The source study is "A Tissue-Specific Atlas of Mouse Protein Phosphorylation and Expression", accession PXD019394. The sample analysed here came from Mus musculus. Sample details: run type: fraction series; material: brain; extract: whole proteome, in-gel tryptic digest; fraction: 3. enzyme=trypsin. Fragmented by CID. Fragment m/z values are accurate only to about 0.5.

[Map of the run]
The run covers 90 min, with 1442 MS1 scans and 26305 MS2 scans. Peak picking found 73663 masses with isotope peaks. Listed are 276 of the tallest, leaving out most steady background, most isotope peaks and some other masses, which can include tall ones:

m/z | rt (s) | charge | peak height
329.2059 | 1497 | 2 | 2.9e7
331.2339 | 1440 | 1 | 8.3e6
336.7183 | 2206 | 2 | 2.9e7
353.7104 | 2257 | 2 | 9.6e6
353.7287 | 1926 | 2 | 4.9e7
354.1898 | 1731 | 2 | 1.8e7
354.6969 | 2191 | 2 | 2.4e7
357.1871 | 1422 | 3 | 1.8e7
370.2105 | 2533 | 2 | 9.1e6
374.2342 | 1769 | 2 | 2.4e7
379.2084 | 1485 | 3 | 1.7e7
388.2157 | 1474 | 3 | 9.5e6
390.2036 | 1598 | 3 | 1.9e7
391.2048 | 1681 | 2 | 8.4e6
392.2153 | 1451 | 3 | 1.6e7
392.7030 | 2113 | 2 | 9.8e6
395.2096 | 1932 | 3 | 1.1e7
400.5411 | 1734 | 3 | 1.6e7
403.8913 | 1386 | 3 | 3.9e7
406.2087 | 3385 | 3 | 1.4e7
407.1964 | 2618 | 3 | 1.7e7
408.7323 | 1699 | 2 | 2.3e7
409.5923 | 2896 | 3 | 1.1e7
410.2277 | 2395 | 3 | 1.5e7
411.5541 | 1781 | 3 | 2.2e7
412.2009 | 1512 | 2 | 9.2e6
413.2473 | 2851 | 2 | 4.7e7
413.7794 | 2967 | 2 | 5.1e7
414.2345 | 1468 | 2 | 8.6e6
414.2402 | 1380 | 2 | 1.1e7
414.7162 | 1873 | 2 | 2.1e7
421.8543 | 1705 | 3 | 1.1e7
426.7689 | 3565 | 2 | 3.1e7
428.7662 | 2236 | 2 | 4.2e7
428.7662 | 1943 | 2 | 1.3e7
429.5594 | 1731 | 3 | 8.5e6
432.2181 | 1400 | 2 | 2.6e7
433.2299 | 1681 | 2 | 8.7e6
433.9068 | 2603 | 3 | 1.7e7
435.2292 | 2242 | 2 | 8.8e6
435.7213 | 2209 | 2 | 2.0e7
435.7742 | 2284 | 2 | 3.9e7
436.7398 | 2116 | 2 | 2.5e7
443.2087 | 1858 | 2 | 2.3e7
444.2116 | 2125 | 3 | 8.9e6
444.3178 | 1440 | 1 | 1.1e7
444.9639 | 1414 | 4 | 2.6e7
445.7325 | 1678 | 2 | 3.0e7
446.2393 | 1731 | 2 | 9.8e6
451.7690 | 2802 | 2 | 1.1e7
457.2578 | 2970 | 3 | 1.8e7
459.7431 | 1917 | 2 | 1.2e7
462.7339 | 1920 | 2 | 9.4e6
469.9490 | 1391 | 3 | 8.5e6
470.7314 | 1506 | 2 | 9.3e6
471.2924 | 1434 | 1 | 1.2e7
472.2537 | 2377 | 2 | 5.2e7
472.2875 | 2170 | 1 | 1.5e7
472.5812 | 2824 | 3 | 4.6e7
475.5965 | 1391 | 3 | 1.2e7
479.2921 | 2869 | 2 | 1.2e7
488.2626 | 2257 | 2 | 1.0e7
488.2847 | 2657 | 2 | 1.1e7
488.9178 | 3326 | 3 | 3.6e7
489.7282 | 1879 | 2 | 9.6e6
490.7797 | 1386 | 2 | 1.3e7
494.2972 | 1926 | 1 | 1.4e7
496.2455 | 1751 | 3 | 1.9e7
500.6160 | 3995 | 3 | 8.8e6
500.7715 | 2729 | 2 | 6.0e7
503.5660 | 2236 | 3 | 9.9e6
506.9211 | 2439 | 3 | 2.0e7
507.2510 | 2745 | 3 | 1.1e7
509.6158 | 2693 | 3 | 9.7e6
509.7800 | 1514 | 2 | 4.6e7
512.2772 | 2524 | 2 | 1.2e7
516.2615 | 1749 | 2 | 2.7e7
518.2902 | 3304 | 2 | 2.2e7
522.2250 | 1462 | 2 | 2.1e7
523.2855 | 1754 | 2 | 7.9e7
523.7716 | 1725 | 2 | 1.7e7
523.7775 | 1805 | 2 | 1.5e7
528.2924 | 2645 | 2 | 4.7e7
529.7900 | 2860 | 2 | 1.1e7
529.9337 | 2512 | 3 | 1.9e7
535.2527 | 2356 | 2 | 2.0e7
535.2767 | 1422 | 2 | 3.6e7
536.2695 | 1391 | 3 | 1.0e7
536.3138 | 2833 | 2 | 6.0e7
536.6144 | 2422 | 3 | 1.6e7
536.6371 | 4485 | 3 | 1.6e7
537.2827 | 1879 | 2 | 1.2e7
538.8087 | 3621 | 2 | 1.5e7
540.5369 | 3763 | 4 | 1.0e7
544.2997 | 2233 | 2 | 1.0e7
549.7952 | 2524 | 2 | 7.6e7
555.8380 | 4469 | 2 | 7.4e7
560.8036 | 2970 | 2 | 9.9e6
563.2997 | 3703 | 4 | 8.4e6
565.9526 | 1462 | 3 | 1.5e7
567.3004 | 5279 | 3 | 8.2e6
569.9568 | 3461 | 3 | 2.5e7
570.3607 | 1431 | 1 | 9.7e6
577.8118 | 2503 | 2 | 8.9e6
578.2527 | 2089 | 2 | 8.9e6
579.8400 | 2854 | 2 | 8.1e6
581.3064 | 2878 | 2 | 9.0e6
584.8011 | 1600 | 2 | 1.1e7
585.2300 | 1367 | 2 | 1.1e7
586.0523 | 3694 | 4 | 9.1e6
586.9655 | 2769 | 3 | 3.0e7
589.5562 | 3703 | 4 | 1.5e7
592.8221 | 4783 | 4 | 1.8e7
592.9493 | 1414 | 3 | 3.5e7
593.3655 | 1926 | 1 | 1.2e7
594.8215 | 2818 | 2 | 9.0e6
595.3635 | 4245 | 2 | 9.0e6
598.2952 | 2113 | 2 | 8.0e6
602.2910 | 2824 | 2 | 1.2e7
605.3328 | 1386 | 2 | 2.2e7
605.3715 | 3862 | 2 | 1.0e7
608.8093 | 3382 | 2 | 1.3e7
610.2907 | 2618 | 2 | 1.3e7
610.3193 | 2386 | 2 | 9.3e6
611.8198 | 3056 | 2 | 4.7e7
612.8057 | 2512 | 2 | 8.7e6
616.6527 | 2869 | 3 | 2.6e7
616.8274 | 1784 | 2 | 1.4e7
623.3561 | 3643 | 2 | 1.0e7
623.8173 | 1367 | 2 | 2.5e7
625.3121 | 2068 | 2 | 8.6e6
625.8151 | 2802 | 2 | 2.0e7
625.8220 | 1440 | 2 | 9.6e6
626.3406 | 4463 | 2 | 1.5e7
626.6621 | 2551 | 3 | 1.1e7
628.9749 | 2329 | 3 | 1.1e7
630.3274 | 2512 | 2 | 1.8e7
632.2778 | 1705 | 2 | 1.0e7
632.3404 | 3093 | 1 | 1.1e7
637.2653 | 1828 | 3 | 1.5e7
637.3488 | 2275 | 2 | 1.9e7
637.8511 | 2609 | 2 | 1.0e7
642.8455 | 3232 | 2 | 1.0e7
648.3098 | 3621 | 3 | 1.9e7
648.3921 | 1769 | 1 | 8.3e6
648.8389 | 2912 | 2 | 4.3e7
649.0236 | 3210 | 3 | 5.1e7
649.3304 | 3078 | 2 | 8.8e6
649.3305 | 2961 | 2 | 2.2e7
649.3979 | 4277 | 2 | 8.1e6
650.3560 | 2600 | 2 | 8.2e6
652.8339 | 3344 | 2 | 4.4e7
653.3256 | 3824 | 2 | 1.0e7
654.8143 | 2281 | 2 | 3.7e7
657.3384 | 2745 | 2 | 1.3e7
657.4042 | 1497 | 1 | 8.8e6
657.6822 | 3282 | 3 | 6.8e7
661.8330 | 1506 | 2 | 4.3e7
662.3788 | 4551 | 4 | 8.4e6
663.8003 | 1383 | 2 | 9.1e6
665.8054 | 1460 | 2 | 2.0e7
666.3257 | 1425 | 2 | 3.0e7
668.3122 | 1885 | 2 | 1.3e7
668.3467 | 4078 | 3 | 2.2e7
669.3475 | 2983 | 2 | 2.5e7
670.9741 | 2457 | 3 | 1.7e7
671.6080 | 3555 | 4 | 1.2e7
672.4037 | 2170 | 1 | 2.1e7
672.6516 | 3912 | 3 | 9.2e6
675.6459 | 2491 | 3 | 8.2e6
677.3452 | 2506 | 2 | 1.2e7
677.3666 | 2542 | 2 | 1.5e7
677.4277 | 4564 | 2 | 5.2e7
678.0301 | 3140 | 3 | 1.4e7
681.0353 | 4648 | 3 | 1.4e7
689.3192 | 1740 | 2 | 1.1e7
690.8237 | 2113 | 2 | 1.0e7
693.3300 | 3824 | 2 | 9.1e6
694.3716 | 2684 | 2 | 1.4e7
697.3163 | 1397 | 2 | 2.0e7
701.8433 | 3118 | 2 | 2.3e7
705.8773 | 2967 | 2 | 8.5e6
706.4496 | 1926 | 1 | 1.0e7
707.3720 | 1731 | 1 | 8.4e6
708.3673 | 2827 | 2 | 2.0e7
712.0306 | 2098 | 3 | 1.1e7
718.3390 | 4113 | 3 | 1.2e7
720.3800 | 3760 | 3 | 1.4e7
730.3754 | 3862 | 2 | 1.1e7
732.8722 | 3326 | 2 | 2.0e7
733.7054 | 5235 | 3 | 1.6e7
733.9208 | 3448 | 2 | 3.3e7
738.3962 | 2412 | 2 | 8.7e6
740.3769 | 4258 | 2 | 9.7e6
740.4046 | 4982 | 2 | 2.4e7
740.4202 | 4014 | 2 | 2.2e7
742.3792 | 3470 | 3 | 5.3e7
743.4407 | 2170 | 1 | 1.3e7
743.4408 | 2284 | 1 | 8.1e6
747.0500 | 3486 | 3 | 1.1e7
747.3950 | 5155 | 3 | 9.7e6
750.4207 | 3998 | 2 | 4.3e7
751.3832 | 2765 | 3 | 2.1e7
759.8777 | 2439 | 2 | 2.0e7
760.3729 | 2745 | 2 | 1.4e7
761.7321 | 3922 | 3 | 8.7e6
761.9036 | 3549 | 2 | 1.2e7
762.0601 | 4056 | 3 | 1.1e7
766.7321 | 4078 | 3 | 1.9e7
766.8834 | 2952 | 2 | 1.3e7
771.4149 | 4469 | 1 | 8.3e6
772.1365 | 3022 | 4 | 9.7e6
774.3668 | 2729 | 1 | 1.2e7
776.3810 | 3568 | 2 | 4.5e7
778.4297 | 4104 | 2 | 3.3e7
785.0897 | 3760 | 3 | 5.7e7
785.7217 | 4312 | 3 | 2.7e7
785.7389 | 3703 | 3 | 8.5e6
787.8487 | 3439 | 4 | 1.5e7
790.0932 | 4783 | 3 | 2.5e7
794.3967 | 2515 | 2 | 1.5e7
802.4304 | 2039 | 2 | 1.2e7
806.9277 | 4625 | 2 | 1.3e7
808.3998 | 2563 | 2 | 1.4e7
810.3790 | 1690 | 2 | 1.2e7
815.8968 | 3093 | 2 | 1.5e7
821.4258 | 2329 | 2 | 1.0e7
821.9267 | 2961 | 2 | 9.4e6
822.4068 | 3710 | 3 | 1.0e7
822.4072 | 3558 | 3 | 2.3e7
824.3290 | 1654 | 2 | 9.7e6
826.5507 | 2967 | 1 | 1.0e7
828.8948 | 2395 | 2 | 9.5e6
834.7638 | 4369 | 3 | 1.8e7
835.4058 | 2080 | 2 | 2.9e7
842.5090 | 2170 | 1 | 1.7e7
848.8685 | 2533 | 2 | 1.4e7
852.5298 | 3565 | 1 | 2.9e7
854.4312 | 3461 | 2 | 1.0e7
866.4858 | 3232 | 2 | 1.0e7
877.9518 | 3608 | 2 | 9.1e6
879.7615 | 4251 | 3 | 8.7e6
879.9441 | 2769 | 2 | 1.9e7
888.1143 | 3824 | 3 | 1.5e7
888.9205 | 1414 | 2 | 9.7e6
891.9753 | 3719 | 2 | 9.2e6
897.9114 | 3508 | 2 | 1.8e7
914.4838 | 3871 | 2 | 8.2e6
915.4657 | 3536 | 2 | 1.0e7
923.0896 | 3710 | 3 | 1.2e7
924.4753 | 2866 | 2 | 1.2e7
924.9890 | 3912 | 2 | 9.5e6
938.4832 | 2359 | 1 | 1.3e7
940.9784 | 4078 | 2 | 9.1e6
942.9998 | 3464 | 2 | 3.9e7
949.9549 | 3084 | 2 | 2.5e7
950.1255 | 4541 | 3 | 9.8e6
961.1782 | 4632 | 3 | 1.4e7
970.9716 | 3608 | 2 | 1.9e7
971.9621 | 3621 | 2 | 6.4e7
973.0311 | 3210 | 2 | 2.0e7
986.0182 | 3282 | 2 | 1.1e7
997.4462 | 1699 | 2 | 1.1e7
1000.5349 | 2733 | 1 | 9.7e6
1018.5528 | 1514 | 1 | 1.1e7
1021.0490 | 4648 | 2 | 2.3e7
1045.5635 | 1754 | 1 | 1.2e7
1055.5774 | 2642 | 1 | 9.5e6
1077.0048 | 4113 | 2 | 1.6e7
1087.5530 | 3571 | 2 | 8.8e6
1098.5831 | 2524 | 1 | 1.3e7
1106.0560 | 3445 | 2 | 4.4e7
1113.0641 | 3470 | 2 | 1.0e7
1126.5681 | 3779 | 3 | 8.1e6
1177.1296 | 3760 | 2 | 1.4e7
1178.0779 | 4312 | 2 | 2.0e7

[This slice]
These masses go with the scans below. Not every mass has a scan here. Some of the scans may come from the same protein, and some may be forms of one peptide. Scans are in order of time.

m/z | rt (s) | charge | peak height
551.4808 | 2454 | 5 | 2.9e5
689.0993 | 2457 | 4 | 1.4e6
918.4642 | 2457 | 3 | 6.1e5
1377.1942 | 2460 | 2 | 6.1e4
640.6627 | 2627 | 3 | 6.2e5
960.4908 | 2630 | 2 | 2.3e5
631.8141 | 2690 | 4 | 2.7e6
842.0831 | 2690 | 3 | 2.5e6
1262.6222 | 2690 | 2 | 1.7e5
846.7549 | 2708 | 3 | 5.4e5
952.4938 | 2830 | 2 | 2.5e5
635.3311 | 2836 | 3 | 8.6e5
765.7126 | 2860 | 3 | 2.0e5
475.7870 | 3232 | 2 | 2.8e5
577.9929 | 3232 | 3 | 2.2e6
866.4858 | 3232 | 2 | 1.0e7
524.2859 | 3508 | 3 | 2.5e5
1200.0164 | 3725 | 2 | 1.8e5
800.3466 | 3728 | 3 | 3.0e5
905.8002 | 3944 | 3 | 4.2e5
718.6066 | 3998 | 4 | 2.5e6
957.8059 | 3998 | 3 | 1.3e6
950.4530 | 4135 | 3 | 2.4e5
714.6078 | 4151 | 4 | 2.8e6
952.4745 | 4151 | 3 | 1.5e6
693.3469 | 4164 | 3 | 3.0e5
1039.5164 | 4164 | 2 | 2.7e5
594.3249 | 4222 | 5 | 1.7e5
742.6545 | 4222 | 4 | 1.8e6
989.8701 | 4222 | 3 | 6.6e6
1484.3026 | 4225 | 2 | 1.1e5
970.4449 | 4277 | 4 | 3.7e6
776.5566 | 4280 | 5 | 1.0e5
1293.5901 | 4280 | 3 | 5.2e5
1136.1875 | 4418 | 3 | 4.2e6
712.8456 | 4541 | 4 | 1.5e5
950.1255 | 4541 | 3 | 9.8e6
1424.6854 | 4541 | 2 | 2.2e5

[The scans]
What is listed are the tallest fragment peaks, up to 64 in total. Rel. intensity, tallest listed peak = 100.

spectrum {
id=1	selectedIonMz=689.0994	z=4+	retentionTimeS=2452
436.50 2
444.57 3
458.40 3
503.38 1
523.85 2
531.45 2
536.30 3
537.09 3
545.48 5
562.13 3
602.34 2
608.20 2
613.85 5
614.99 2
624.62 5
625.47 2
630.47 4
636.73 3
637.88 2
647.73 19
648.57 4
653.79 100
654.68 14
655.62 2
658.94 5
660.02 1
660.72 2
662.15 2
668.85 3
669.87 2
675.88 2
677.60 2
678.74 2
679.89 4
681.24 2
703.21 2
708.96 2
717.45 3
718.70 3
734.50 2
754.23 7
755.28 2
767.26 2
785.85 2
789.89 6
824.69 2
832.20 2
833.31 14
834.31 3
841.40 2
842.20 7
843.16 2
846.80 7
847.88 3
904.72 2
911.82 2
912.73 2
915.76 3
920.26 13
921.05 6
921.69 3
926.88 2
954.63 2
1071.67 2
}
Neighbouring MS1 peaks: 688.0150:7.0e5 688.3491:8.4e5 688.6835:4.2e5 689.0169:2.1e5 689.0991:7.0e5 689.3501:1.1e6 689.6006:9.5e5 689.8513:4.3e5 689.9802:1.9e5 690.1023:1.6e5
Peak annotations: 630.47: y6, 662.15: y12++, 718.70: y13++, 754.23: y14++, 920.26: y17++, 915.76: b8, 842.20: b15++, 653.79: y12-NH3++, 833.31: y16++ or b15-H2O++
Candidate sequences:
* SKDKEDLVC[Propionamide]SAALHNPQESPATLTK [85%]
Source protein: Reticulon-4 (Rtn4, Q99P72)

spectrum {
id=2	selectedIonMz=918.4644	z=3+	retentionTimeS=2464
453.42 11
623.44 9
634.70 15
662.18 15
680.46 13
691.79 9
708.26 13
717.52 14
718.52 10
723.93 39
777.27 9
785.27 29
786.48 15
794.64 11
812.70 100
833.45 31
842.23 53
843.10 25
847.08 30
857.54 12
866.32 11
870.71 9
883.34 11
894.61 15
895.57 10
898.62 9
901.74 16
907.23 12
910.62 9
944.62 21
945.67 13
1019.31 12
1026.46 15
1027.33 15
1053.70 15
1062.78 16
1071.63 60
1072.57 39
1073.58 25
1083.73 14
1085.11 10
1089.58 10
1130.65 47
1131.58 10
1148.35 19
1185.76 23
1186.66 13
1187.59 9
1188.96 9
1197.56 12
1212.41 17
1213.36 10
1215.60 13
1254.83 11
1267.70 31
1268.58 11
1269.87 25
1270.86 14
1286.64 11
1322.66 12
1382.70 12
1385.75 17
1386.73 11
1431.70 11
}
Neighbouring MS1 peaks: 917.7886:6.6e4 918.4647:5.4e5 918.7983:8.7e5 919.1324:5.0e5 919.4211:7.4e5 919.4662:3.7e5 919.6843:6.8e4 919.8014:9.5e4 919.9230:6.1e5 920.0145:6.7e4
Peak annotations: 717.52: y7, 1071.63: y10, 1185.76: y11, 1322.66: y12, 662.18: y12++, 1026.46: y19++, 1083.73: y20++, 1148.35: y21++, 1212.41: y22++, 1269.87: y23++, 847.08: y23+++, 1089.58: b9, 1431.70: b13, 785.27: b14++, 842.23: b15++, 1019.31: b18++, 1062.78: b19++, 1197.56: b22++, 1053.70: b19-H2O++ or y10-H2O, 1072.57: y10 iso1, 1186.66: y11 iso1
Candidate sequences:
* SKDKEDLVC[Propionamide]SAALHNPQESPATLTK [70%]
Source protein: Reticulon-4 (Rtn4, Q99P72), if the peptide is right

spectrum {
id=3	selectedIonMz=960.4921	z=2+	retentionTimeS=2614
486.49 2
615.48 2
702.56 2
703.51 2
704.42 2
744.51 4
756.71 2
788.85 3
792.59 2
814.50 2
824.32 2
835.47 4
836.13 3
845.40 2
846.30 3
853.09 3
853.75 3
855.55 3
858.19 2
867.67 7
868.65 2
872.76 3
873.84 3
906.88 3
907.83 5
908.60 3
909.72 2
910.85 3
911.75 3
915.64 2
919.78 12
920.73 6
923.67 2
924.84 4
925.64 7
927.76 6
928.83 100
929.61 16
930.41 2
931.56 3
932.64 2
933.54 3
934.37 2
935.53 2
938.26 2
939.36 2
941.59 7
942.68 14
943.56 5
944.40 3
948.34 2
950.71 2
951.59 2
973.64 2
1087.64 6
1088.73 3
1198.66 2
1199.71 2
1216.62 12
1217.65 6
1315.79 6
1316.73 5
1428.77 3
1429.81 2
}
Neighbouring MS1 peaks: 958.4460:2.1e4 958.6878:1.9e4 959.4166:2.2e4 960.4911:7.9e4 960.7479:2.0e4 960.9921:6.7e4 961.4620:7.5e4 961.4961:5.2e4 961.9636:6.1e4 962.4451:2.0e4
Peak annotations: 486.49: y4, 744.51: y6, 1087.64: y9, 1216.62: y10, 1315.79: y11, 1428.77: y12, 867.67: y15++, 855.55: y7-NH3, 1199.71: y10-NH3, 1088.73: y9 iso1, 1217.65: y10 iso1, 1316.73: y11 iso1, 1429.81: y12 iso1
Candidate sequences:
* GESAM[Oxidation]LVENTKEEVIVR [99%]
Source protein: Reticulon-4 (Rtn4, Q99P72)

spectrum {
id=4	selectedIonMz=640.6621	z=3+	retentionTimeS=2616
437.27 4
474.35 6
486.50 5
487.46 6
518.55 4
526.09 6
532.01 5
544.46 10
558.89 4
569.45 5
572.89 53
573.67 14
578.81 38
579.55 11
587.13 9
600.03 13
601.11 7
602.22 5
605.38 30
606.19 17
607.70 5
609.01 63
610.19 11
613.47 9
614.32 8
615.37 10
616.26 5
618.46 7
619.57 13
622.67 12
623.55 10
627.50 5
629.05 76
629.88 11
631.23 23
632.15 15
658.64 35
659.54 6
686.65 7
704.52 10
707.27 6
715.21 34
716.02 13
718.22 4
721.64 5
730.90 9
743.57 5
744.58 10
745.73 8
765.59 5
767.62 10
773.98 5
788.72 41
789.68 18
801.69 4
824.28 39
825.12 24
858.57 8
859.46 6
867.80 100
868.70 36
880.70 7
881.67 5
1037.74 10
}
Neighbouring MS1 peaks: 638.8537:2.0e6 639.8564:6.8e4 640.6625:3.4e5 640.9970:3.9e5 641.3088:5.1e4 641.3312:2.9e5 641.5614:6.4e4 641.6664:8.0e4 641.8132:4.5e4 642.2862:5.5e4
The same neutral mass as scan 3, at another charge and at about the same time. Recurring here: that scan's y4, y6 and y15++.
Peak annotations: 486.50: y4, 615.37: y5, 744.58: y6, 487.46: y8++, 544.46: y9++, 609.01: y10++, 658.64: y11++, 715.21: y12++, 788.72: y13++, 867.80: y15++, 578.81: y15+++, 605.38: b6, 704.52: b7, 767.62: b14++, 858.57: y15-H2O++, 824.28: y14++ or b15++, 616.26: y5 iso1
Candidate sequences:
* GESAM[Oxidation]LVENTKEEVIVR [99%]
Source protein: Reticulon-4 (Rtn4, Q99P72)

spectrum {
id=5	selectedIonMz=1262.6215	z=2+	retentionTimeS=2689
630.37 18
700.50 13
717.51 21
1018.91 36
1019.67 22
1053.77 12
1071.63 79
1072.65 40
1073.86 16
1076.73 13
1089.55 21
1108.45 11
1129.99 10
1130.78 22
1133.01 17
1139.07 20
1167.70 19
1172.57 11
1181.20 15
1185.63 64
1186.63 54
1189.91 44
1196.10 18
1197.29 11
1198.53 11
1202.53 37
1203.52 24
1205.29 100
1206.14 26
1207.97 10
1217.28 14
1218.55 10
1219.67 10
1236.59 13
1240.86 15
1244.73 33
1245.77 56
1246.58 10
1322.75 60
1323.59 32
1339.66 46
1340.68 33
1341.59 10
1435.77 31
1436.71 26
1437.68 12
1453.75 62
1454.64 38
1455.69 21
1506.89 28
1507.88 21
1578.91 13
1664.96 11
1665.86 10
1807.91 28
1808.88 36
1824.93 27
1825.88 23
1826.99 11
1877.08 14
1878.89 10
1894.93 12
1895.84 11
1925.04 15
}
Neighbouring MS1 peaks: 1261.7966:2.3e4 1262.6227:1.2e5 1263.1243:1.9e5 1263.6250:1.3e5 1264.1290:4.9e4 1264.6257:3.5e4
Peak annotations: 630.37: y6, 717.51: y7, 1071.63: y10, 1185.63: y11, 1322.75: y12, 1435.77: y13, 1506.89: y14, 1664.96: y16, 1824.93: y17, 1018.91: y19++, 1076.73: y20++, 1205.29: y22++, 700.50: b6, 1089.55: b10, 1202.53: b11, 1339.66: b12, 1453.75: b13, 1807.91: b16, 1894.93: b17, 1139.07: b21++, 1189.91: b22++, 1167.70: y11-H2O, 1072.65: y10 iso1, 1186.63: y11 iso1, 1203.52: b11 iso1, 1323.59: y12 iso1, 1340.68: b12 iso1, 1454.64: b13 iso1, 1507.88: y14 iso1, 1665.86: y16 iso1, 1808.88: b16 iso1, 1825.88: y17 iso1, 1895.84: b17 iso1
Candidate sequences:
* DKEDLVC[Carbamidomethyl]SAALHNPQESPATLTK [99%]
Source protein: Reticulon-4 (Rtn4, Q99P72)

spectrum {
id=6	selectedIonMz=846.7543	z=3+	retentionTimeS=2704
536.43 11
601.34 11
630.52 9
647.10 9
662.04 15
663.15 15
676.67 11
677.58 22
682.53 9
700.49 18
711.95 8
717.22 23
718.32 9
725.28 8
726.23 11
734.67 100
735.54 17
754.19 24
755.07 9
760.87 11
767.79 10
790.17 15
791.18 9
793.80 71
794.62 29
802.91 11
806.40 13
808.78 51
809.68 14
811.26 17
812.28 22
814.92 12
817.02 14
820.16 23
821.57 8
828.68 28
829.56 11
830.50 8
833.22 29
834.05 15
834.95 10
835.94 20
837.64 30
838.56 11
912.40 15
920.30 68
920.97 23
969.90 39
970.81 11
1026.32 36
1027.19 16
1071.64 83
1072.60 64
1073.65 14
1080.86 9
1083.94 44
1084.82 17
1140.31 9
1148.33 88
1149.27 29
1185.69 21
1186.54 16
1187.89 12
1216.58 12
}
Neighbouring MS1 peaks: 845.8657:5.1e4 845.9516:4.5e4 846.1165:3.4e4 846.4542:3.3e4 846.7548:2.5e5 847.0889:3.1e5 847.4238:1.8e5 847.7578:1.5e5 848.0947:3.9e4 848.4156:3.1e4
Relative to scan 5, this peptide measures about 14.01 Da heavier. Shared peaks include that scan's y6, y10 and y11. Shifted by that mass, divided by the ion's charge: scan 5's b11 to 1216.58, y19++ to 1026.32, y20++ to 1083.94.
Peak annotations: 630.52: y6, 1071.64: y10, 1185.69: y11, 662.04: y12++, 754.19: y14++, 833.22: y16++, 920.30: y17++, 969.90: y18++, 1026.32: y19++, 1083.94: y20++, 1148.33: y21++, 808.78: y22+++, 601.34: b5, 1216.58: b11, 677.58: b12++, 734.67: b13++, 700.49: b6 or y7-NH3, 1072.60: y10 iso1, 1186.54: y11 iso1
Candidate sequences:
* DKEDLVC[Propionamide]SAALHNPQESPATLTK [70%]
Source protein: Reticulon-4 (Rtn4, Q99P72), if the peptide is right

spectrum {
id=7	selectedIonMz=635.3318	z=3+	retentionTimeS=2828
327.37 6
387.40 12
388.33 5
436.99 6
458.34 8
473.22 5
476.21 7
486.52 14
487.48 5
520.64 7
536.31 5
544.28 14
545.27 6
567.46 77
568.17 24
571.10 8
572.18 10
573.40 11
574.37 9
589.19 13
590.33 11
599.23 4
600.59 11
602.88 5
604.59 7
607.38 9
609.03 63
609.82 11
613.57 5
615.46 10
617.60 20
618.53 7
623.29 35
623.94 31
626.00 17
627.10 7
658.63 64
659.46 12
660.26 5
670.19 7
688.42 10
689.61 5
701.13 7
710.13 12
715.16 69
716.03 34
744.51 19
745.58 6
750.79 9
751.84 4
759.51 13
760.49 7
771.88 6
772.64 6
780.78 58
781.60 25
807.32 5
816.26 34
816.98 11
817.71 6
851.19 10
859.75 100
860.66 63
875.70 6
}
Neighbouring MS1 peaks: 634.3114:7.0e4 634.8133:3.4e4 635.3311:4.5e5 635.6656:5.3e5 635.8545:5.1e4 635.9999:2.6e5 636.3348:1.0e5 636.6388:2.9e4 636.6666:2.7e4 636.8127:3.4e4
Against scan 4, this peptide measures about 15.99 Da lighter. Shared peaks include scan 4's y4, y5, y6, y10++, y11++ and y12++. Shifted by that mass, divided by the ion's charge: scan 4's b6 to 589.19, b7 to 688.42, b14++ to 759.51, y13++ to 780.78, y15++ to 859.75.
Peak annotations: 387.40: y3, 486.52: y4, 615.46: y5, 744.51: y6, 609.03: y10++, 658.63: y11++, 715.16: y12++, 780.78: y13++, 859.75: y15++, 476.21: b5, 589.19: b6, 688.42: b7, 710.13: b13++, 759.51: b14++, 816.26: y14++ or b15++, 689.61: b7 iso1, 745.58: y6 iso1
Candidate sequences:
* GESAMLVENTKEEVIVR [99%]
Source protein: Reticulon-4 (Rtn4, Q99P72)

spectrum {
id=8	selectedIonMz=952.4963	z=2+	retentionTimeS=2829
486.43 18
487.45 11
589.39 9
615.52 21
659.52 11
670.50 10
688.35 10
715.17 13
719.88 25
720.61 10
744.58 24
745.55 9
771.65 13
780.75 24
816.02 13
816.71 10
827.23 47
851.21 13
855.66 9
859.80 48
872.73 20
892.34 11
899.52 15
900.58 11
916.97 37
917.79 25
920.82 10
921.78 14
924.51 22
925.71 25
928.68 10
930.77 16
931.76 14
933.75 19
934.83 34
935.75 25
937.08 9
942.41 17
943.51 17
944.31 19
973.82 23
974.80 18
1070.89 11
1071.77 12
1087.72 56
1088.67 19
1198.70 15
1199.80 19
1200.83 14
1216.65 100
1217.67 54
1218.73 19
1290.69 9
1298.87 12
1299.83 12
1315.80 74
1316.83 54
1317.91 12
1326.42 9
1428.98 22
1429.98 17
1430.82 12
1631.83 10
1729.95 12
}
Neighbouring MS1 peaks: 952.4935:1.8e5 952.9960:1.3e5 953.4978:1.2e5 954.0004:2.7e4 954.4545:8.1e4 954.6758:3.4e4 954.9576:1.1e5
The same neutral mass as scan 7, in a different charge state and at about the same time. The peaks in common include scan 7's b6, b7, y4, y5, y6, y12++, y13++ and y15++.
Peak annotations: 486.43: y4, 615.52: y5, 744.58: y6, 872.73: y7, 973.82: y8, 1087.72: y9, 1216.65: y10, 1315.80: y11, 1428.98: y12, 715.17: y12++, 780.75: y13++, 859.80: y15++, 589.39: b6, 688.35: b7, 1729.95: b16, 855.66: y7-NH3, 1199.80: y10-NH3, 1298.87: y11-NH3, 670.50: b7-H2O, 816.02: y14++ or b15++, 943.51: precursor-H2O++, 745.55: y6 iso1, 974.80: y8 iso1, 1088.67: y9 iso1, 1200.83: y10-NH3 iso1, 1217.67: y10 iso1, 1316.83: y11 iso1, 1429.98: y12 iso1
Candidate sequences:
* GESAMLVENTKEEVIVR [99%]
Source protein: Reticulon-4 (Rtn4, Q99P72)

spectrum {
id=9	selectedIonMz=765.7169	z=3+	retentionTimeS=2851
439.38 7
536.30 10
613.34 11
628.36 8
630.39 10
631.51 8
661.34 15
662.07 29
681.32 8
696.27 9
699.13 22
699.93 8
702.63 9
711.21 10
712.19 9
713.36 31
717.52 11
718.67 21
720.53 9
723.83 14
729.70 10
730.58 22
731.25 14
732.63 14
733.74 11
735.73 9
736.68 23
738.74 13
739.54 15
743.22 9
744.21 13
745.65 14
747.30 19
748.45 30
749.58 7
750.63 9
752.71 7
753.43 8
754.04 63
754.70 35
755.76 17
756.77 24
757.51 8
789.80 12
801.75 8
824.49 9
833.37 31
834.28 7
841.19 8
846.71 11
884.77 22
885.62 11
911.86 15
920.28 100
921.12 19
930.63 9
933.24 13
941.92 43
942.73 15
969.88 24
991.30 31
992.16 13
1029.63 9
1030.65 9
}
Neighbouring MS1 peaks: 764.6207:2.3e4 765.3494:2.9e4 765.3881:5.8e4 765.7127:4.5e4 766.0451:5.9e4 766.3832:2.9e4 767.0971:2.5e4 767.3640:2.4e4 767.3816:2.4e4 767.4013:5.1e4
Against scan 1, the neutral mass is about 458.24 Da lighter. Shared peaks include that scan's y6, y12++, y13++, y14++ and y17++.
Peak annotations: 630.39: y6, 717.52: y7, 536.30: y10++, 662.07: y12++, 718.67: y13++, 754.04: y14++, 920.28: y17++, 661.34: b12++, 439.38: b4-H2O, 789.80: b14++ or y15++, 833.37: b15++ or y16++
Candidate sequences:
* EDLVC[Propionamide]SAALHNPQESPATLTK [60%]
Source protein: Reticulon-4 (Rtn4, Q99P72), if the peptide is right

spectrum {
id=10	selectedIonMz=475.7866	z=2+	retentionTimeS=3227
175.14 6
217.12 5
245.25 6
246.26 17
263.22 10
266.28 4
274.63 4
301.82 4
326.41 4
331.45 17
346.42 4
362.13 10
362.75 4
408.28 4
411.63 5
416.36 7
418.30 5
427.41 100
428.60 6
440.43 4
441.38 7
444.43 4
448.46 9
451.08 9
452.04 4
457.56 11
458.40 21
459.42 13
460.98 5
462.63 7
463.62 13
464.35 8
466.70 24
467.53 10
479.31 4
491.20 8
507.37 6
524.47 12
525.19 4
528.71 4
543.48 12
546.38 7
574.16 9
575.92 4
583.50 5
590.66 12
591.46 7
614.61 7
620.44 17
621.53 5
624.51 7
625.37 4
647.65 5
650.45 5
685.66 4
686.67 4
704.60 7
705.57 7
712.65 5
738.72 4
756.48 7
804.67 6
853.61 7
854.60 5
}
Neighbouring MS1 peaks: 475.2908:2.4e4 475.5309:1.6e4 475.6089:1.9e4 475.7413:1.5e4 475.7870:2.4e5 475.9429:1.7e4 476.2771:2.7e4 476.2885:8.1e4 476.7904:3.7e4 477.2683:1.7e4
Peak annotations: 331.45: y3, 444.43: y4, 543.48: y5, 614.61: y6, 685.66: y7, 756.48: y8, 853.61: y9, 427.41: y9++, 266.28: b3, 408.28: b5, 507.37: b6, 620.44: b7, 804.67: b9, 466.70: precursor-H2O++, 621.53: b7 iso1
Candidate sequences:
* PPAAAVLPSK [99%]
Source protein: Reticulon-4 (Rtn4, Q99P72)

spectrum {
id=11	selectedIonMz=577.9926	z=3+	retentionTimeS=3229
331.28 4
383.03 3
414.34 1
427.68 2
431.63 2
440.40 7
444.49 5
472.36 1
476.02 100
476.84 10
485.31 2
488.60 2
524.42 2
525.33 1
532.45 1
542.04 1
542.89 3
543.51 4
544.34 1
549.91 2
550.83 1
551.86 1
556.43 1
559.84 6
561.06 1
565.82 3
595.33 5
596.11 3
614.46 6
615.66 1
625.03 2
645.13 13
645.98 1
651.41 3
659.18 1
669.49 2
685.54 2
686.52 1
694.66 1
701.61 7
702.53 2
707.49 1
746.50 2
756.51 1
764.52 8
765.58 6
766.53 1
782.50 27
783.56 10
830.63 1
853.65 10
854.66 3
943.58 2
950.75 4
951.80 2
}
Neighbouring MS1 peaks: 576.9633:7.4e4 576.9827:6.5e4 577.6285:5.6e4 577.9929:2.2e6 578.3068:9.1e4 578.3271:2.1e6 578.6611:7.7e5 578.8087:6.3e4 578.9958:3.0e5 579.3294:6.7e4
Against scan 10, the neutral mass is about 781.40 Da heavier. The two peak together, so the shorter may have broken off the longer in the ion source. Recurring here: scan 10's y3, y4, y5, y6, y7 and y9.
Peak annotations: 331.28: y3, 444.49: y4, 543.51: y5, 614.46: y6, 685.54: y7, 853.65: y9, 950.75: y10, 476.02: y10++, 782.50: b9, 440.40: b10++, 524.42: b12++, 559.84: b13++, 595.33: b14++, 645.13: b15++, 701.61: b16++, 764.52: b9-H2O, 544.34: y5 iso1, 615.66: y6 iso1, 686.52: y7 iso1, 783.56: b9 iso1, 854.66: y9 iso1, 951.80: y10 iso1
Candidate sequences:
* SPAASAPSLPPAAAVLPSK [99%]
Source protein: Reticulon-4 (Rtn4, Q99P72)

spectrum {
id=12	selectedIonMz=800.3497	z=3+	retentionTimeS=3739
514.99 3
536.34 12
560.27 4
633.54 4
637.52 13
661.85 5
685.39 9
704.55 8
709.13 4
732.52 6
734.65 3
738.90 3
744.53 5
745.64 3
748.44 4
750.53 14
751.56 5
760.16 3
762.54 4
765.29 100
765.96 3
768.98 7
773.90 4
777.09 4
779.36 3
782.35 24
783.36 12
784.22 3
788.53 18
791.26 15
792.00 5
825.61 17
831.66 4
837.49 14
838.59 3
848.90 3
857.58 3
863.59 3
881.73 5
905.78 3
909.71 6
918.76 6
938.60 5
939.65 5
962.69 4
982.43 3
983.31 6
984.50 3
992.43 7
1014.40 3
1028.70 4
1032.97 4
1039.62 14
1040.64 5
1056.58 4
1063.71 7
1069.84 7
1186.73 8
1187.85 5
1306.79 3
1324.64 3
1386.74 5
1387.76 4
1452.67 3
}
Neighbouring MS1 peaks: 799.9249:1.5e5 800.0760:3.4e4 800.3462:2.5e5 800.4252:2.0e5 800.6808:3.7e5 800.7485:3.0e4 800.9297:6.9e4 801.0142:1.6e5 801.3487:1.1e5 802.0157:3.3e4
Peak annotations: 768.98: y14++, 825.61: y15++, 1056.58: y19++, 992.43: b9, 788.53: b14++, 536.34: a5
Candidate sequences:
* ESAEFSVLEYSEM[Oxidation]GSSFN[Deamidated]GSPK [55%]
Source protein: Reticulon-4 (Rtn4, Q99P72), if the peptide is right

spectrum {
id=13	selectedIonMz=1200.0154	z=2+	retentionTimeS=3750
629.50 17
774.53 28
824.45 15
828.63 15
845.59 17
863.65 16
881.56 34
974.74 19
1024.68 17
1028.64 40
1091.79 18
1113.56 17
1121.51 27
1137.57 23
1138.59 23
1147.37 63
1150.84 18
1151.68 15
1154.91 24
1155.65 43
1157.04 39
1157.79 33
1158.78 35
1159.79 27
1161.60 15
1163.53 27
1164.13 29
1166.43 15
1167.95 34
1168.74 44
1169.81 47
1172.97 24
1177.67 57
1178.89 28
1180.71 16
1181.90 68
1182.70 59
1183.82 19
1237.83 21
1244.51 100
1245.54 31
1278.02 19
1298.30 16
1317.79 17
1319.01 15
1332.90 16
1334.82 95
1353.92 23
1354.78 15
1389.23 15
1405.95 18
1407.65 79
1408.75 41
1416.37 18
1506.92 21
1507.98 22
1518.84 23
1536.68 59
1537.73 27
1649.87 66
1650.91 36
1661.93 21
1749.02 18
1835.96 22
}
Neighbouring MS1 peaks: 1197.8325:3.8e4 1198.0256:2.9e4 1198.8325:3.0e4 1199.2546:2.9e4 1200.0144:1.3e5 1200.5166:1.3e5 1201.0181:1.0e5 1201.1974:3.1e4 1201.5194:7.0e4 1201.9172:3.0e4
Peak annotations: 824.45: y8, 881.56: y9, 1028.64: y10, 1157.79: y11, 1244.51: y12, 1407.65: y13, 1536.68: y14, 1649.87: y15, 1749.02: y16, 1835.96: y17, 863.65: b8, 1155.65: b10, 1518.84: b13, 845.59: b8-H2O, 974.74: b9-H2O, 1137.57: b10-H2O, 1245.54: y12 iso1, 1408.75: y13 iso1, 1537.73: y14 iso1, 1650.91: y15 iso1
Candidate sequences:
* ESAEFSVLEYSEM[Oxidation]GSSFN[Deamidated]GSPK [90%]
Source protein: Reticulon-4 (Rtn4, Q99P72)

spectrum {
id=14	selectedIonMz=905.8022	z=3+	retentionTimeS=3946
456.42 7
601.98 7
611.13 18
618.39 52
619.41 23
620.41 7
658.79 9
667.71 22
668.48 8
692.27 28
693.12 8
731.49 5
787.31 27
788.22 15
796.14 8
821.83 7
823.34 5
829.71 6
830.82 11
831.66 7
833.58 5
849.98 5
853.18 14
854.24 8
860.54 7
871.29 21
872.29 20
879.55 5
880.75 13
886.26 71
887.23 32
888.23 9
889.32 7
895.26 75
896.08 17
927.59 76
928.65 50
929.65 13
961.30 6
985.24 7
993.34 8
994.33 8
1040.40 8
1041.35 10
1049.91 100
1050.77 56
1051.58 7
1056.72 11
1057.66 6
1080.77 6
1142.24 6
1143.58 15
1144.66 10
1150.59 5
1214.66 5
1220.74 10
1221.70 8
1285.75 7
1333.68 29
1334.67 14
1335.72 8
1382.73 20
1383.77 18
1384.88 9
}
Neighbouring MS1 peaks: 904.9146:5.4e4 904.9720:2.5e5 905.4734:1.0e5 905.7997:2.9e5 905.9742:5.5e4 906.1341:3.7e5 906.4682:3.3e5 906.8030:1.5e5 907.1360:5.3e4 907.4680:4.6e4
Peak annotations: 618.39: y6, 731.49: y7, 927.59: y9, 1143.58: y11, 1214.66: y12, 1285.75: y13, 1382.73: y14, 692.27: y14++, 611.13: b12++, 1333.68: b13, 667.71: b13++, 787.31: b16++, 830.82: b17++, 895.26: b18++, 993.34: b20++, 1049.91: b21++, 658.79: b13-NH3++ or b13-H2O++, 1220.74: b25++ or b12, 619.41: y6 iso1, 928.65: y9 iso1, 1144.66: y11 iso1, 1334.67: b13 iso1, 1383.77: y14 iso1
Candidate sequences:
* RGSGSVDETLFALPAASEPVIPSSAEK [90%]
Source protein: Reticulon-4 (Rtn4, Q99P72)

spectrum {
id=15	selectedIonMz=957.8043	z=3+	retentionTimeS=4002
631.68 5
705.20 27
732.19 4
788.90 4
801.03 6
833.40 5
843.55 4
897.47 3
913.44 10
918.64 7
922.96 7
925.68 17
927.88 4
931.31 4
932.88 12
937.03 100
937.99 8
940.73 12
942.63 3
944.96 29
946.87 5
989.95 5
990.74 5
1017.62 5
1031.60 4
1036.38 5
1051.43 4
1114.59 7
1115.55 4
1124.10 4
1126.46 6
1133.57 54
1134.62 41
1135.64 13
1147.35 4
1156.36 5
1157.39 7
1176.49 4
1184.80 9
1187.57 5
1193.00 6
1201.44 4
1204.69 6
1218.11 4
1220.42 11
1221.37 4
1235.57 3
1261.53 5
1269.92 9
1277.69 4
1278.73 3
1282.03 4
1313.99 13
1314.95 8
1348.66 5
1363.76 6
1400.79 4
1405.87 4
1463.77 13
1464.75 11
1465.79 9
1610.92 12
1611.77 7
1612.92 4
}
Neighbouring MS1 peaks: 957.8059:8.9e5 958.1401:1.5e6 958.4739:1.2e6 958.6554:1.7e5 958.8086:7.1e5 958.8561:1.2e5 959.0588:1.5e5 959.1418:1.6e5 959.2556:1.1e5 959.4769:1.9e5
Peak annotations: 1133.57: y9, 1184.80: y19++, 1220.42: y20++, 1269.92: y21++, 1114.59: b10, 1277.69: b11, 1348.66: b12, 1463.77: b13, 1610.92: b14, 918.64: b16++, 1156.36: b20++, 1313.99: b22++, 1134.62: y9 iso1, 1278.73: b11 iso1, 1464.75: b13 iso1, 1611.77: b14 iso1
Candidate sequences:
* M[Oxidation]SVVAPVREEYADFKPFEQAWEVK [99%]
Source protein: Reticulon-4 (Rtn4, Q99P72)

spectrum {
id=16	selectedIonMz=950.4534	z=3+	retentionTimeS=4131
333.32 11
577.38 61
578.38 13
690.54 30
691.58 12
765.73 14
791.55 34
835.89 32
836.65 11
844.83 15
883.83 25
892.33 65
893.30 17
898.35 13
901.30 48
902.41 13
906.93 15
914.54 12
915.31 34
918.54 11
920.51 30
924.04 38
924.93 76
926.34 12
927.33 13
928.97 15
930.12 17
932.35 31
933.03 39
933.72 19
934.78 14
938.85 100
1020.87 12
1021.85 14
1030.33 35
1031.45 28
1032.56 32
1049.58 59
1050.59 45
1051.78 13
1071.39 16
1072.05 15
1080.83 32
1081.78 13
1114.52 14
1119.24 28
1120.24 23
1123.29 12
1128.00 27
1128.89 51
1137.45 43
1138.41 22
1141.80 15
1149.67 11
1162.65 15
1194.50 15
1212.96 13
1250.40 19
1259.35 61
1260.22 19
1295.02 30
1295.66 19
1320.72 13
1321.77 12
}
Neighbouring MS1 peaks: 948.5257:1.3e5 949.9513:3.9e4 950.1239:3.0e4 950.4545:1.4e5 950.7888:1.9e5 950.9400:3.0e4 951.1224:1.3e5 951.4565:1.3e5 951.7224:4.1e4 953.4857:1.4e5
Peak annotations: 333.32: y3, 577.38: y5, 690.54: y6, 791.55: y7, 920.51: y8, 1049.58: y9, 1162.65: y10, 1320.72: y12, 1141.80: b11, 765.73: b15++, 844.83: b17++, 901.30: b18++, 1030.33: b20++, 1080.83: b21++, 1137.45: b22++, 1259.35: b24++, 1295.02: b25++, 1032.56: y9-NH3, 1250.40: b24-H2O++, 578.38: y5 iso1, 691.58: y6 iso1, 1050.59: y9 iso1, 1321.77: y12 iso1
Candidate sequences:
* EHGYLGNLSAVASTEGTIEETLN[Deamidated]EASR [85%]
Source protein: Reticulon-4 (Rtn4, Q99P72)

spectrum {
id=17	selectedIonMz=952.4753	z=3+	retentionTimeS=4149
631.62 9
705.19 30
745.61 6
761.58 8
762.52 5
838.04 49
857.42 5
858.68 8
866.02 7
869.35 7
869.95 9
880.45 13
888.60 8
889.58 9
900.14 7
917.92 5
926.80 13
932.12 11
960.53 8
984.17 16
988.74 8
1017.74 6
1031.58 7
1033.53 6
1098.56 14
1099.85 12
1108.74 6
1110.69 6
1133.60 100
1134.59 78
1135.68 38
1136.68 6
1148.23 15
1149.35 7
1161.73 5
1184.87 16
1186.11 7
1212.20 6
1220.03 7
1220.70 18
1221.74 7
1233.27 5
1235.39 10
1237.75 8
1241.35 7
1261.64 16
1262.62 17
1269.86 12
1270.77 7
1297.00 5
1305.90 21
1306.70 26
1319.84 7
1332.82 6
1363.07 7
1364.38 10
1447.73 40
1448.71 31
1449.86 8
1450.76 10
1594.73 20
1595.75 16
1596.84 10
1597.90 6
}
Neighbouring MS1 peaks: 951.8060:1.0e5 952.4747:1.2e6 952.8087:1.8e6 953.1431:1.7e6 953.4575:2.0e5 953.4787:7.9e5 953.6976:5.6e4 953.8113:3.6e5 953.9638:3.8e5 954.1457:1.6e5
Compared with scan 15, this peptide measures about 15.99 Da lighter. Shared peaks include that scan's y9, y19++, y20++ and y21++. Shifted by that mass, divided by the ion's charge: scan 15's b10 to 1098.56, b13 to 1447.73, b20++ to 1148.23, b22++ to 1305.90.
Peak annotations: 889.58: y7, 1133.60: y9, 1184.87: y19++, 1220.03: y20++, 1269.86: y21++, 1098.56: b10, 1447.73: b13, 984.17: b17++, 1148.23: b20++, 1241.35: b21++, 1305.90: b22++, 631.62: y10++ or b11++, 1261.64: y10 or b11, 1594.73: b14 or y13, 1134.59: y9 iso1, 1448.71: b13 iso1
Candidate sequences:
* MSVVAPVREEYADFKPFEQAWEVK [99%]
Source protein: Reticulon-4 (Rtn4, Q99P72)

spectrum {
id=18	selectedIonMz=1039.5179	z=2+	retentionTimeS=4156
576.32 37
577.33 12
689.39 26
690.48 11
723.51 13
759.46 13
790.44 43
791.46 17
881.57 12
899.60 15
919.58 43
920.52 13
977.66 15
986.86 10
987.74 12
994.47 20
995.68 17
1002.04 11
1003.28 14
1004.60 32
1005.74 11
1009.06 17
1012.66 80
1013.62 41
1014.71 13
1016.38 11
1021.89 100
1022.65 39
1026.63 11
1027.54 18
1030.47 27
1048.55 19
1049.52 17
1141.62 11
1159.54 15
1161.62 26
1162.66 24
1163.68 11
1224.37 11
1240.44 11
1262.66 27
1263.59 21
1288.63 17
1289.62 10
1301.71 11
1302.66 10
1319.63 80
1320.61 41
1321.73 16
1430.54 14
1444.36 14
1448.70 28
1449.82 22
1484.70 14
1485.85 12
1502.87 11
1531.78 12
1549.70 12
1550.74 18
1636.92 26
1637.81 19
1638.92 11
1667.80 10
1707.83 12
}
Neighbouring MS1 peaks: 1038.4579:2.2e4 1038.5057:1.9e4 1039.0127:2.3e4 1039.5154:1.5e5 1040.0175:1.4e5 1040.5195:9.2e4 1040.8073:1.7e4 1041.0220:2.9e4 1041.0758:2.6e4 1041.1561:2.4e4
Peak annotations: 576.32: y5, 689.39: y6, 790.44: y7, 919.58: y8, 1048.55: y9, 1161.62: y10, 1262.66: y11, 1319.63: y12, 1448.70: y13, 1549.70: y14, 1636.92: y15, 1707.83: y16, 759.46: b8, 1159.54: b12, 1288.63: b13, 1502.87: b15, 1301.71: y12-H2O, 1531.78: y14-H2O, 1012.66: b11-H2O, 1141.62: b12-H2O, 1484.70: b15-H2O, 577.33: y5 iso1, 690.48: y6 iso1, 791.46: y7 iso1, 920.52: y8 iso1, 1013.62: b11-H2O iso1, 1162.66: y10 iso1, 1263.59: y11 iso1, 1289.62: b13 iso1, 1320.61: y12 iso1, 1449.82: y13 iso1, 1485.85: b15-H2O iso1, 1637.81: y15 iso1
Candidate sequences:
* LSAVASTEGTIEETLNEASR [99%]
Source protein: Reticulon-4 (Rtn4, Q99P72)

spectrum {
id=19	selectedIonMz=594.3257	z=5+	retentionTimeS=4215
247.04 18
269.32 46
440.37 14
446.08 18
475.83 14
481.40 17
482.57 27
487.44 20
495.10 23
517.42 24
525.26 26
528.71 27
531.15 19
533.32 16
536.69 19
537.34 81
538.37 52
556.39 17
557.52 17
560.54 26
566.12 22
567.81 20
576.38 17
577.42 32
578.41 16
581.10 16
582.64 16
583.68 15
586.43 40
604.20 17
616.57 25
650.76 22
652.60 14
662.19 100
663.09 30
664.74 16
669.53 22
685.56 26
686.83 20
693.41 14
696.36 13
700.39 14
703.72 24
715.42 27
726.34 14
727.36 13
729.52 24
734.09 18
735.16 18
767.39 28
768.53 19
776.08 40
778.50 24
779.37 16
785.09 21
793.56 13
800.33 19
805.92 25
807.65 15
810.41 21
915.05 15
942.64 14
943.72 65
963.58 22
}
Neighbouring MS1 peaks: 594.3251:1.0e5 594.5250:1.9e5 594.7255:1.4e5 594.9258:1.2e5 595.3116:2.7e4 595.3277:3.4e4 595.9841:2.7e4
Peak annotations: 440.37: y4, 537.34: y5, 696.36: b8, 767.39: b9, 963.58: b11, 482.57: b11++, 269.32: a3 or y5++
Candidate sequences:
* KPAAGLSAAPVPPAAAPLLDFSSDSVPPAPR [90%]
Source protein: Reticulon-4 (Rtn4, Q99P72)

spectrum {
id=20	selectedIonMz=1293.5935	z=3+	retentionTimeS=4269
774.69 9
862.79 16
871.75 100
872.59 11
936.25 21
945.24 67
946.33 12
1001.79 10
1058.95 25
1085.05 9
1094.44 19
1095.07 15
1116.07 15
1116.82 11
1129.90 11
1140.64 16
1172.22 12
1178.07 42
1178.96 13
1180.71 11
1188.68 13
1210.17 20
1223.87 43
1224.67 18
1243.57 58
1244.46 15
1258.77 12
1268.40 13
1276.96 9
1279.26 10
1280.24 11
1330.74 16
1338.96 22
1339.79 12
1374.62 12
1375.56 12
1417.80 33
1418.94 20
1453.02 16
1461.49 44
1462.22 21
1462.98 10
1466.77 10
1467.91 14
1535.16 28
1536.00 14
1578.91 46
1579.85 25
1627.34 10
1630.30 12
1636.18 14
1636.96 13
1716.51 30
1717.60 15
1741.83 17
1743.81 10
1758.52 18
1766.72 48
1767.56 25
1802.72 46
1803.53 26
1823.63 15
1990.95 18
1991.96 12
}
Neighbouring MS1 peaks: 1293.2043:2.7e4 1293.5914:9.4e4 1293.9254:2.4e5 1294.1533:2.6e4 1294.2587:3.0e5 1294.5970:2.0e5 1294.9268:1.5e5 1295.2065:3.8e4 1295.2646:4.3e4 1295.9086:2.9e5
Peak annotations: 1188.68: y10, 1741.83: y15, 871.75: y15++, 945.24: y16++, 1001.79: y17++, 1058.95: y18++, 1094.44: y19++, 1223.87: y22++, 1338.96: y24++, 1374.62: y25++, 1417.80: y26++, 1461.49: y27++, 1535.16: y28++, 1636.18: y30++, 1766.72: y32++, 1178.07: y32+++, 1990.95: b19, 1630.30: b30++, 1802.72: b33++, 1129.90: y20++ or b31+++, 1991.96: b19 iso1
Candidate sequences:
* AYITC[Carbamidomethyl]DSFSSATESTAANIFPVLEDHTSENKTDEK [99%]
Source protein: Reticulon-4 (Rtn4, Q99P72)

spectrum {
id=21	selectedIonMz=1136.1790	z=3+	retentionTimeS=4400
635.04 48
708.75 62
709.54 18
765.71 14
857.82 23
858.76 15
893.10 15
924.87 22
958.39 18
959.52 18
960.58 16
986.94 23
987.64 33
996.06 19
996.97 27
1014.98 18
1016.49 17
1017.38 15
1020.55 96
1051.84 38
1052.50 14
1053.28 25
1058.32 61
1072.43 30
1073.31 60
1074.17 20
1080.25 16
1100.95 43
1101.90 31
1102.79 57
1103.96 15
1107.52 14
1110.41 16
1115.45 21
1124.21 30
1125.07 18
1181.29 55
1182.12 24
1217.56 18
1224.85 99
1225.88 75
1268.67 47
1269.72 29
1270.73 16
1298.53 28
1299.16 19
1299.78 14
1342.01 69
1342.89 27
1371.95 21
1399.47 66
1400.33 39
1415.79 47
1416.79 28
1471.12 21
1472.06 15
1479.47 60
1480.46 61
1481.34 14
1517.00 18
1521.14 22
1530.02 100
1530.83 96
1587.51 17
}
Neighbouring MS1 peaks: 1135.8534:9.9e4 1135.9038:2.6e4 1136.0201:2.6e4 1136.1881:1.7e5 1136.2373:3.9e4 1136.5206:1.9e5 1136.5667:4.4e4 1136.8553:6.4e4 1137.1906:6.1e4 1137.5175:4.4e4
Compared with scan 20, the neutral mass is about 472.24 Da lighter. Moved by the same mass, divided by the ion's charge: scan 20's y19++ to 857.82 (y15++ here), y22++ to 987.64 (y18++ here), y24++ to 1102.79 (y20++ here), y32+++ to 1020.55 (y28+++ here).
Peak annotations: 959.52: y8, 1072.43: y9, 1268.67: y11, 635.04: y11++, 1415.79: y12, 857.82: y15++, 987.64: y18++, 1051.84: y19++, 1102.79: y20++, 1298.53: y24++, 1342.01: y25++, 1399.47: y26++, 1479.47: y27++, 1530.02: y28++, 1020.55: y28+++, 1058.32: y29+++, 958.39: b8, 1224.85: b23++, 1269.72: y11 iso1, 1416.79: y12 iso1
Candidate sequences:
* AYITC[Carbamidomethyl]DSFSSATESTAAN[Deamidated]IFPVLEDHTSENK [65%]
* AYITC[Carbamidomethyl]DSFSSATESTAANIFPVLEDHTSEN[Deamidated]K [10%]
Source protein: Reticulon-4 (Rtn4, Q99P72), if the peptide is right

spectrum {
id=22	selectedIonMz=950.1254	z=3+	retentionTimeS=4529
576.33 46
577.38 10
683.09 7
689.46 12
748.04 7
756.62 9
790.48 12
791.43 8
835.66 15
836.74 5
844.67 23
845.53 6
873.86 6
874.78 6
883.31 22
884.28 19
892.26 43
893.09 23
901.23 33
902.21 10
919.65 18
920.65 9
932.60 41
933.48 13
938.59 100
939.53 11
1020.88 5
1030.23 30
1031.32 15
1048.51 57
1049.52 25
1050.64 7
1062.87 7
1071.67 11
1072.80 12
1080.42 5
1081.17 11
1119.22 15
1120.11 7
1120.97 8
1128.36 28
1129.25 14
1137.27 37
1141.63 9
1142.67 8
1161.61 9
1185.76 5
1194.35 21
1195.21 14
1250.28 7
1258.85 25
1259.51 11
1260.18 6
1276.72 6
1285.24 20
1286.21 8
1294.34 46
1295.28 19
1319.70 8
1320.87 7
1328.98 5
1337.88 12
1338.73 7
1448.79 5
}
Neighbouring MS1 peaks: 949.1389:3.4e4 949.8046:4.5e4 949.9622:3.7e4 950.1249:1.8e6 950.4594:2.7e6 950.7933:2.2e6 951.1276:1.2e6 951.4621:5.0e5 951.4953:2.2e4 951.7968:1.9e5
Relative to scan 16, this peptide measures about 0.98 Da lighter. The peaks in common include scan 16's b11, b17++, b18++, b20++, b21++ and b22++.
Peak annotations: 576.33: y5, 689.46: y6, 790.48: y7, 919.65: y8, 1048.51: y9, 1161.61: y10, 1319.70: y12, 1448.79: y13, 1141.63: b11, 844.67: b17++, 901.23: b18++, 1030.23: b20++, 1080.42: b21++, 1137.27: b22++, 1194.35: b23++, 1258.85: b24++, 1294.34: b25++, 1337.88: b26++, 756.62: b15-H2O++, 835.66: b17-H2O++, 1071.67: b21-H2O++, 1285.24: b25-H2O++, 577.38: y5 iso1, 920.65: y8 iso1, 1049.52: y9 iso1, 1142.67: b11 iso1, 1320.87: y12 iso1
Candidate sequences:
* EHGYLGNLSAVASTEGTIEETLNEASR [99%]
Source protein: Reticulon-4 (Rtn4, Q99P72)

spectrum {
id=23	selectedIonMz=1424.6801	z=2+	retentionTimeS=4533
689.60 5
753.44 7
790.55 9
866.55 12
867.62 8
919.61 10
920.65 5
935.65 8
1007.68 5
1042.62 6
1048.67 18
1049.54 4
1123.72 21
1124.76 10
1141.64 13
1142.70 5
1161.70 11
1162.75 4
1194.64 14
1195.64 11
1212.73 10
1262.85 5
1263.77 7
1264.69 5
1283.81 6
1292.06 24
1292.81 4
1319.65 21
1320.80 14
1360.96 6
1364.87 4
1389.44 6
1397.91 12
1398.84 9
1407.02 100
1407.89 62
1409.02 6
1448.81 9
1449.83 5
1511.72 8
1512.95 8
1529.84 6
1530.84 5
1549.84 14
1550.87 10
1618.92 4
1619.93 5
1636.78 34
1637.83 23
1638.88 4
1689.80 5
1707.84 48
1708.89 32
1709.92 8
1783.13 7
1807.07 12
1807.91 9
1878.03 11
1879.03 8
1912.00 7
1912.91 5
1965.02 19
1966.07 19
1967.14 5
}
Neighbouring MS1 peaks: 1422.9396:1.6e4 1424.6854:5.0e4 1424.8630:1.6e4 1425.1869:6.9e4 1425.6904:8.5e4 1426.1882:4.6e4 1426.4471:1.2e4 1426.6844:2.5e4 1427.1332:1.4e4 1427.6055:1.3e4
Same neutral mass as scan 22, at another charge and at about the same time. Shared peaks include scan 22's b11, y6, y7, y8, y9, y10, y12 and y13.
Peak annotations: 689.60: y6, 790.55: y7, 919.61: y8, 1048.67: y9, 1161.70: y10, 1262.85: y11, 1319.65: y12, 1448.81: y13, 1549.84: y14, 1636.78: y15, 1707.84: y16, 1807.07: y17, 1878.03: y18, 1965.02: y19, 1292.06: y25++, 1042.62: b10, 1141.64: b11, 1212.73: b12, 1529.84: b15, 1618.92: y15-H2O, 1619.93: y15-NH3, 1689.80: y16-H2O, 753.44: b7-H2O, 866.55: b8-H2O, 1123.72: b11-H2O, 1194.64: b12-H2O, 1511.72: b15-H2O, 1783.13: b18-H2O, 1912.00: b19-H2O, 920.65: y8 iso1, 1049.54: y9 iso1, 1142.70: b11 iso1, 1162.75: y10 iso1, 1320.80: y12 iso1, 1449.83: y13 iso1, 1530.84: b15 iso1, 1550.87: y14 iso1, 1637.83: y15 iso1, 1708.89: y16 iso1, 1807.91: y17 iso1, 1879.03: y18 iso1, 1966.07: y19 iso1
Candidate sequences:
* EHGYLGNLSAVASTEGTIEETLNEASR [99%]
Source protein: Reticulon-4 (Rtn4, Q99P72)

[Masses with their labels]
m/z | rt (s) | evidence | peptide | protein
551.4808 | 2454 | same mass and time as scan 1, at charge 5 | SKDKEDLVC[Propionamide]SAALHNPQESPATLTK | Rtn4
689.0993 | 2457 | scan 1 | SKDKEDLVC[Propionamide]SAALHNPQESPATLTK | Rtn4
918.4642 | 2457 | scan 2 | SKDKEDLVC[Propionamide]SAALHNPQESPATLTK (uncertain) | Rtn4, if the peptide is right
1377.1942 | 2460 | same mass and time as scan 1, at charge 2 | SKDKEDLVC[Propionamide]SAALHNPQESPATLTK | Rtn4
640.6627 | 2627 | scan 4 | GESAM[Oxidation]LVENTKEEVIVR | Rtn4
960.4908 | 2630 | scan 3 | GESAM[Oxidation]LVENTKEEVIVR | Rtn4
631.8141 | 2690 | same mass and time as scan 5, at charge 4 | DKEDLVC[Carbamidomethyl]SAALHNPQESPATLTK | Rtn4
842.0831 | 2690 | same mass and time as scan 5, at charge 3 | DKEDLVC[Carbamidomethyl]SAALHNPQESPATLTK | Rtn4
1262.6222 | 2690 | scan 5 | DKEDLVC[Carbamidomethyl]SAALHNPQESPATLTK | Rtn4
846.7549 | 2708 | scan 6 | DKEDLVC[Propionamide]SAALHNPQESPATLTK (uncertain) | Rtn4, if the peptide is right
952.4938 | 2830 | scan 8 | GESAMLVENTKEEVIVR | Rtn4
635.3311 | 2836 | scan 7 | GESAMLVENTKEEVIVR | Rtn4
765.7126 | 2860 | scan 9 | EDLVC[Propionamide]SAALHNPQESPATLTK (uncertain) | Rtn4, if the peptide is right
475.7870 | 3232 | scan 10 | PPAAAVLPSK | Rtn4
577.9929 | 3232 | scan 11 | SPAASAPSLPPAAAVLPSK | Rtn4
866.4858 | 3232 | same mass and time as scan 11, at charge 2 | SPAASAPSLPPAAAVLPSK | Rtn4
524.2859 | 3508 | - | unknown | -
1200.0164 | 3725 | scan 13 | ESAEFSVLEYSEM[Oxidation]GSSFN[Deamidated]GSPK | Rtn4
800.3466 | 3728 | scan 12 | ESAEFSVLEYSEM[Oxidation]GSSFN[Deamidated]GSPK (uncertain) | Rtn4, if the peptide is right
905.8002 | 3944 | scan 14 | RGSGSVDETLFALPAASEPVIPSSAEK | Rtn4
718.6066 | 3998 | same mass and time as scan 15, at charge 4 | M[Oxidation]SVVAPVREEYADFKPFEQAWEVK | Rtn4
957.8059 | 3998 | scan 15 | M[Oxidation]SVVAPVREEYADFKPFEQAWEVK | Rtn4
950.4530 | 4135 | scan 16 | EHGYLGNLSAVASTEGTIEETLN[Deamidated]EASR | Rtn4
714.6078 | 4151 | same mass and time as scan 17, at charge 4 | MSVVAPVREEYADFKPFEQAWEVK | Rtn4
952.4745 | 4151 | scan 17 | MSVVAPVREEYADFKPFEQAWEVK | Rtn4
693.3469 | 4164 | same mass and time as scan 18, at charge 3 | LSAVASTEGTIEETLNEASR | Rtn4
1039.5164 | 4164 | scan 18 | LSAVASTEGTIEETLNEASR | Rtn4
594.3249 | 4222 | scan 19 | KPAAGLSAAPVPPAAAPLLDFSSDSVPPAPR | Rtn4
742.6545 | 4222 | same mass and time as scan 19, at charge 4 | KPAAGLSAAPVPPAAAPLLDFSSDSVPPAPR | Rtn4
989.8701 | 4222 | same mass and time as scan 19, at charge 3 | KPAAGLSAAPVPPAAAPLLDFSSDSVPPAPR | Rtn4
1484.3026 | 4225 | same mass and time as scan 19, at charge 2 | KPAAGLSAAPVPPAAAPLLDFSSDSVPPAPR | Rtn4
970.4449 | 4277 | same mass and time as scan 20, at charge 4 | AYITC[Carbamidomethyl]DSFSSATESTAANIFPVLEDHTSENKTDEK | Rtn4
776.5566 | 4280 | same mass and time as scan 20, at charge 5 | AYITC[Carbamidomethyl]DSFSSATESTAANIFPVLEDHTSENKTDEK | Rtn4
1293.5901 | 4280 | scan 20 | AYITC[Carbamidomethyl]DSFSSATESTAANIFPVLEDHTSENKTDEK | Rtn4
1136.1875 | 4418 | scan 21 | AYITC[Carbamidomethyl]DSFSSATESTAAN[Deamidated]IFPVLEDHTSENK (uncertain) | Rtn4, if the peptide is right
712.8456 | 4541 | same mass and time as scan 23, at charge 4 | EHGYLGNLSAVASTEGTIEETLNEASR | Rtn4
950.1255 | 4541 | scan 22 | EHGYLGNLSAVASTEGTIEETLNEASR | Rtn4
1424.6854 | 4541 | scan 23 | EHGYLGNLSAVASTEGTIEETLNEASR | Rtn4

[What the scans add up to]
- Scans 1, 3, 4, 5, 7, 8, 10, 11, 13, 14, 15, 16, 17, 18, 19, 20, 22 and 23: 12 peptides of Reticulon-4 (Rtn4, Q99P72). These scans cover residues 59-89, 109-127, 163-189, 232-258, 272-335, 357-380 and 440-474 of its 1162 residues. Scans 2, 6, 9, 12 and 21 may belong here too.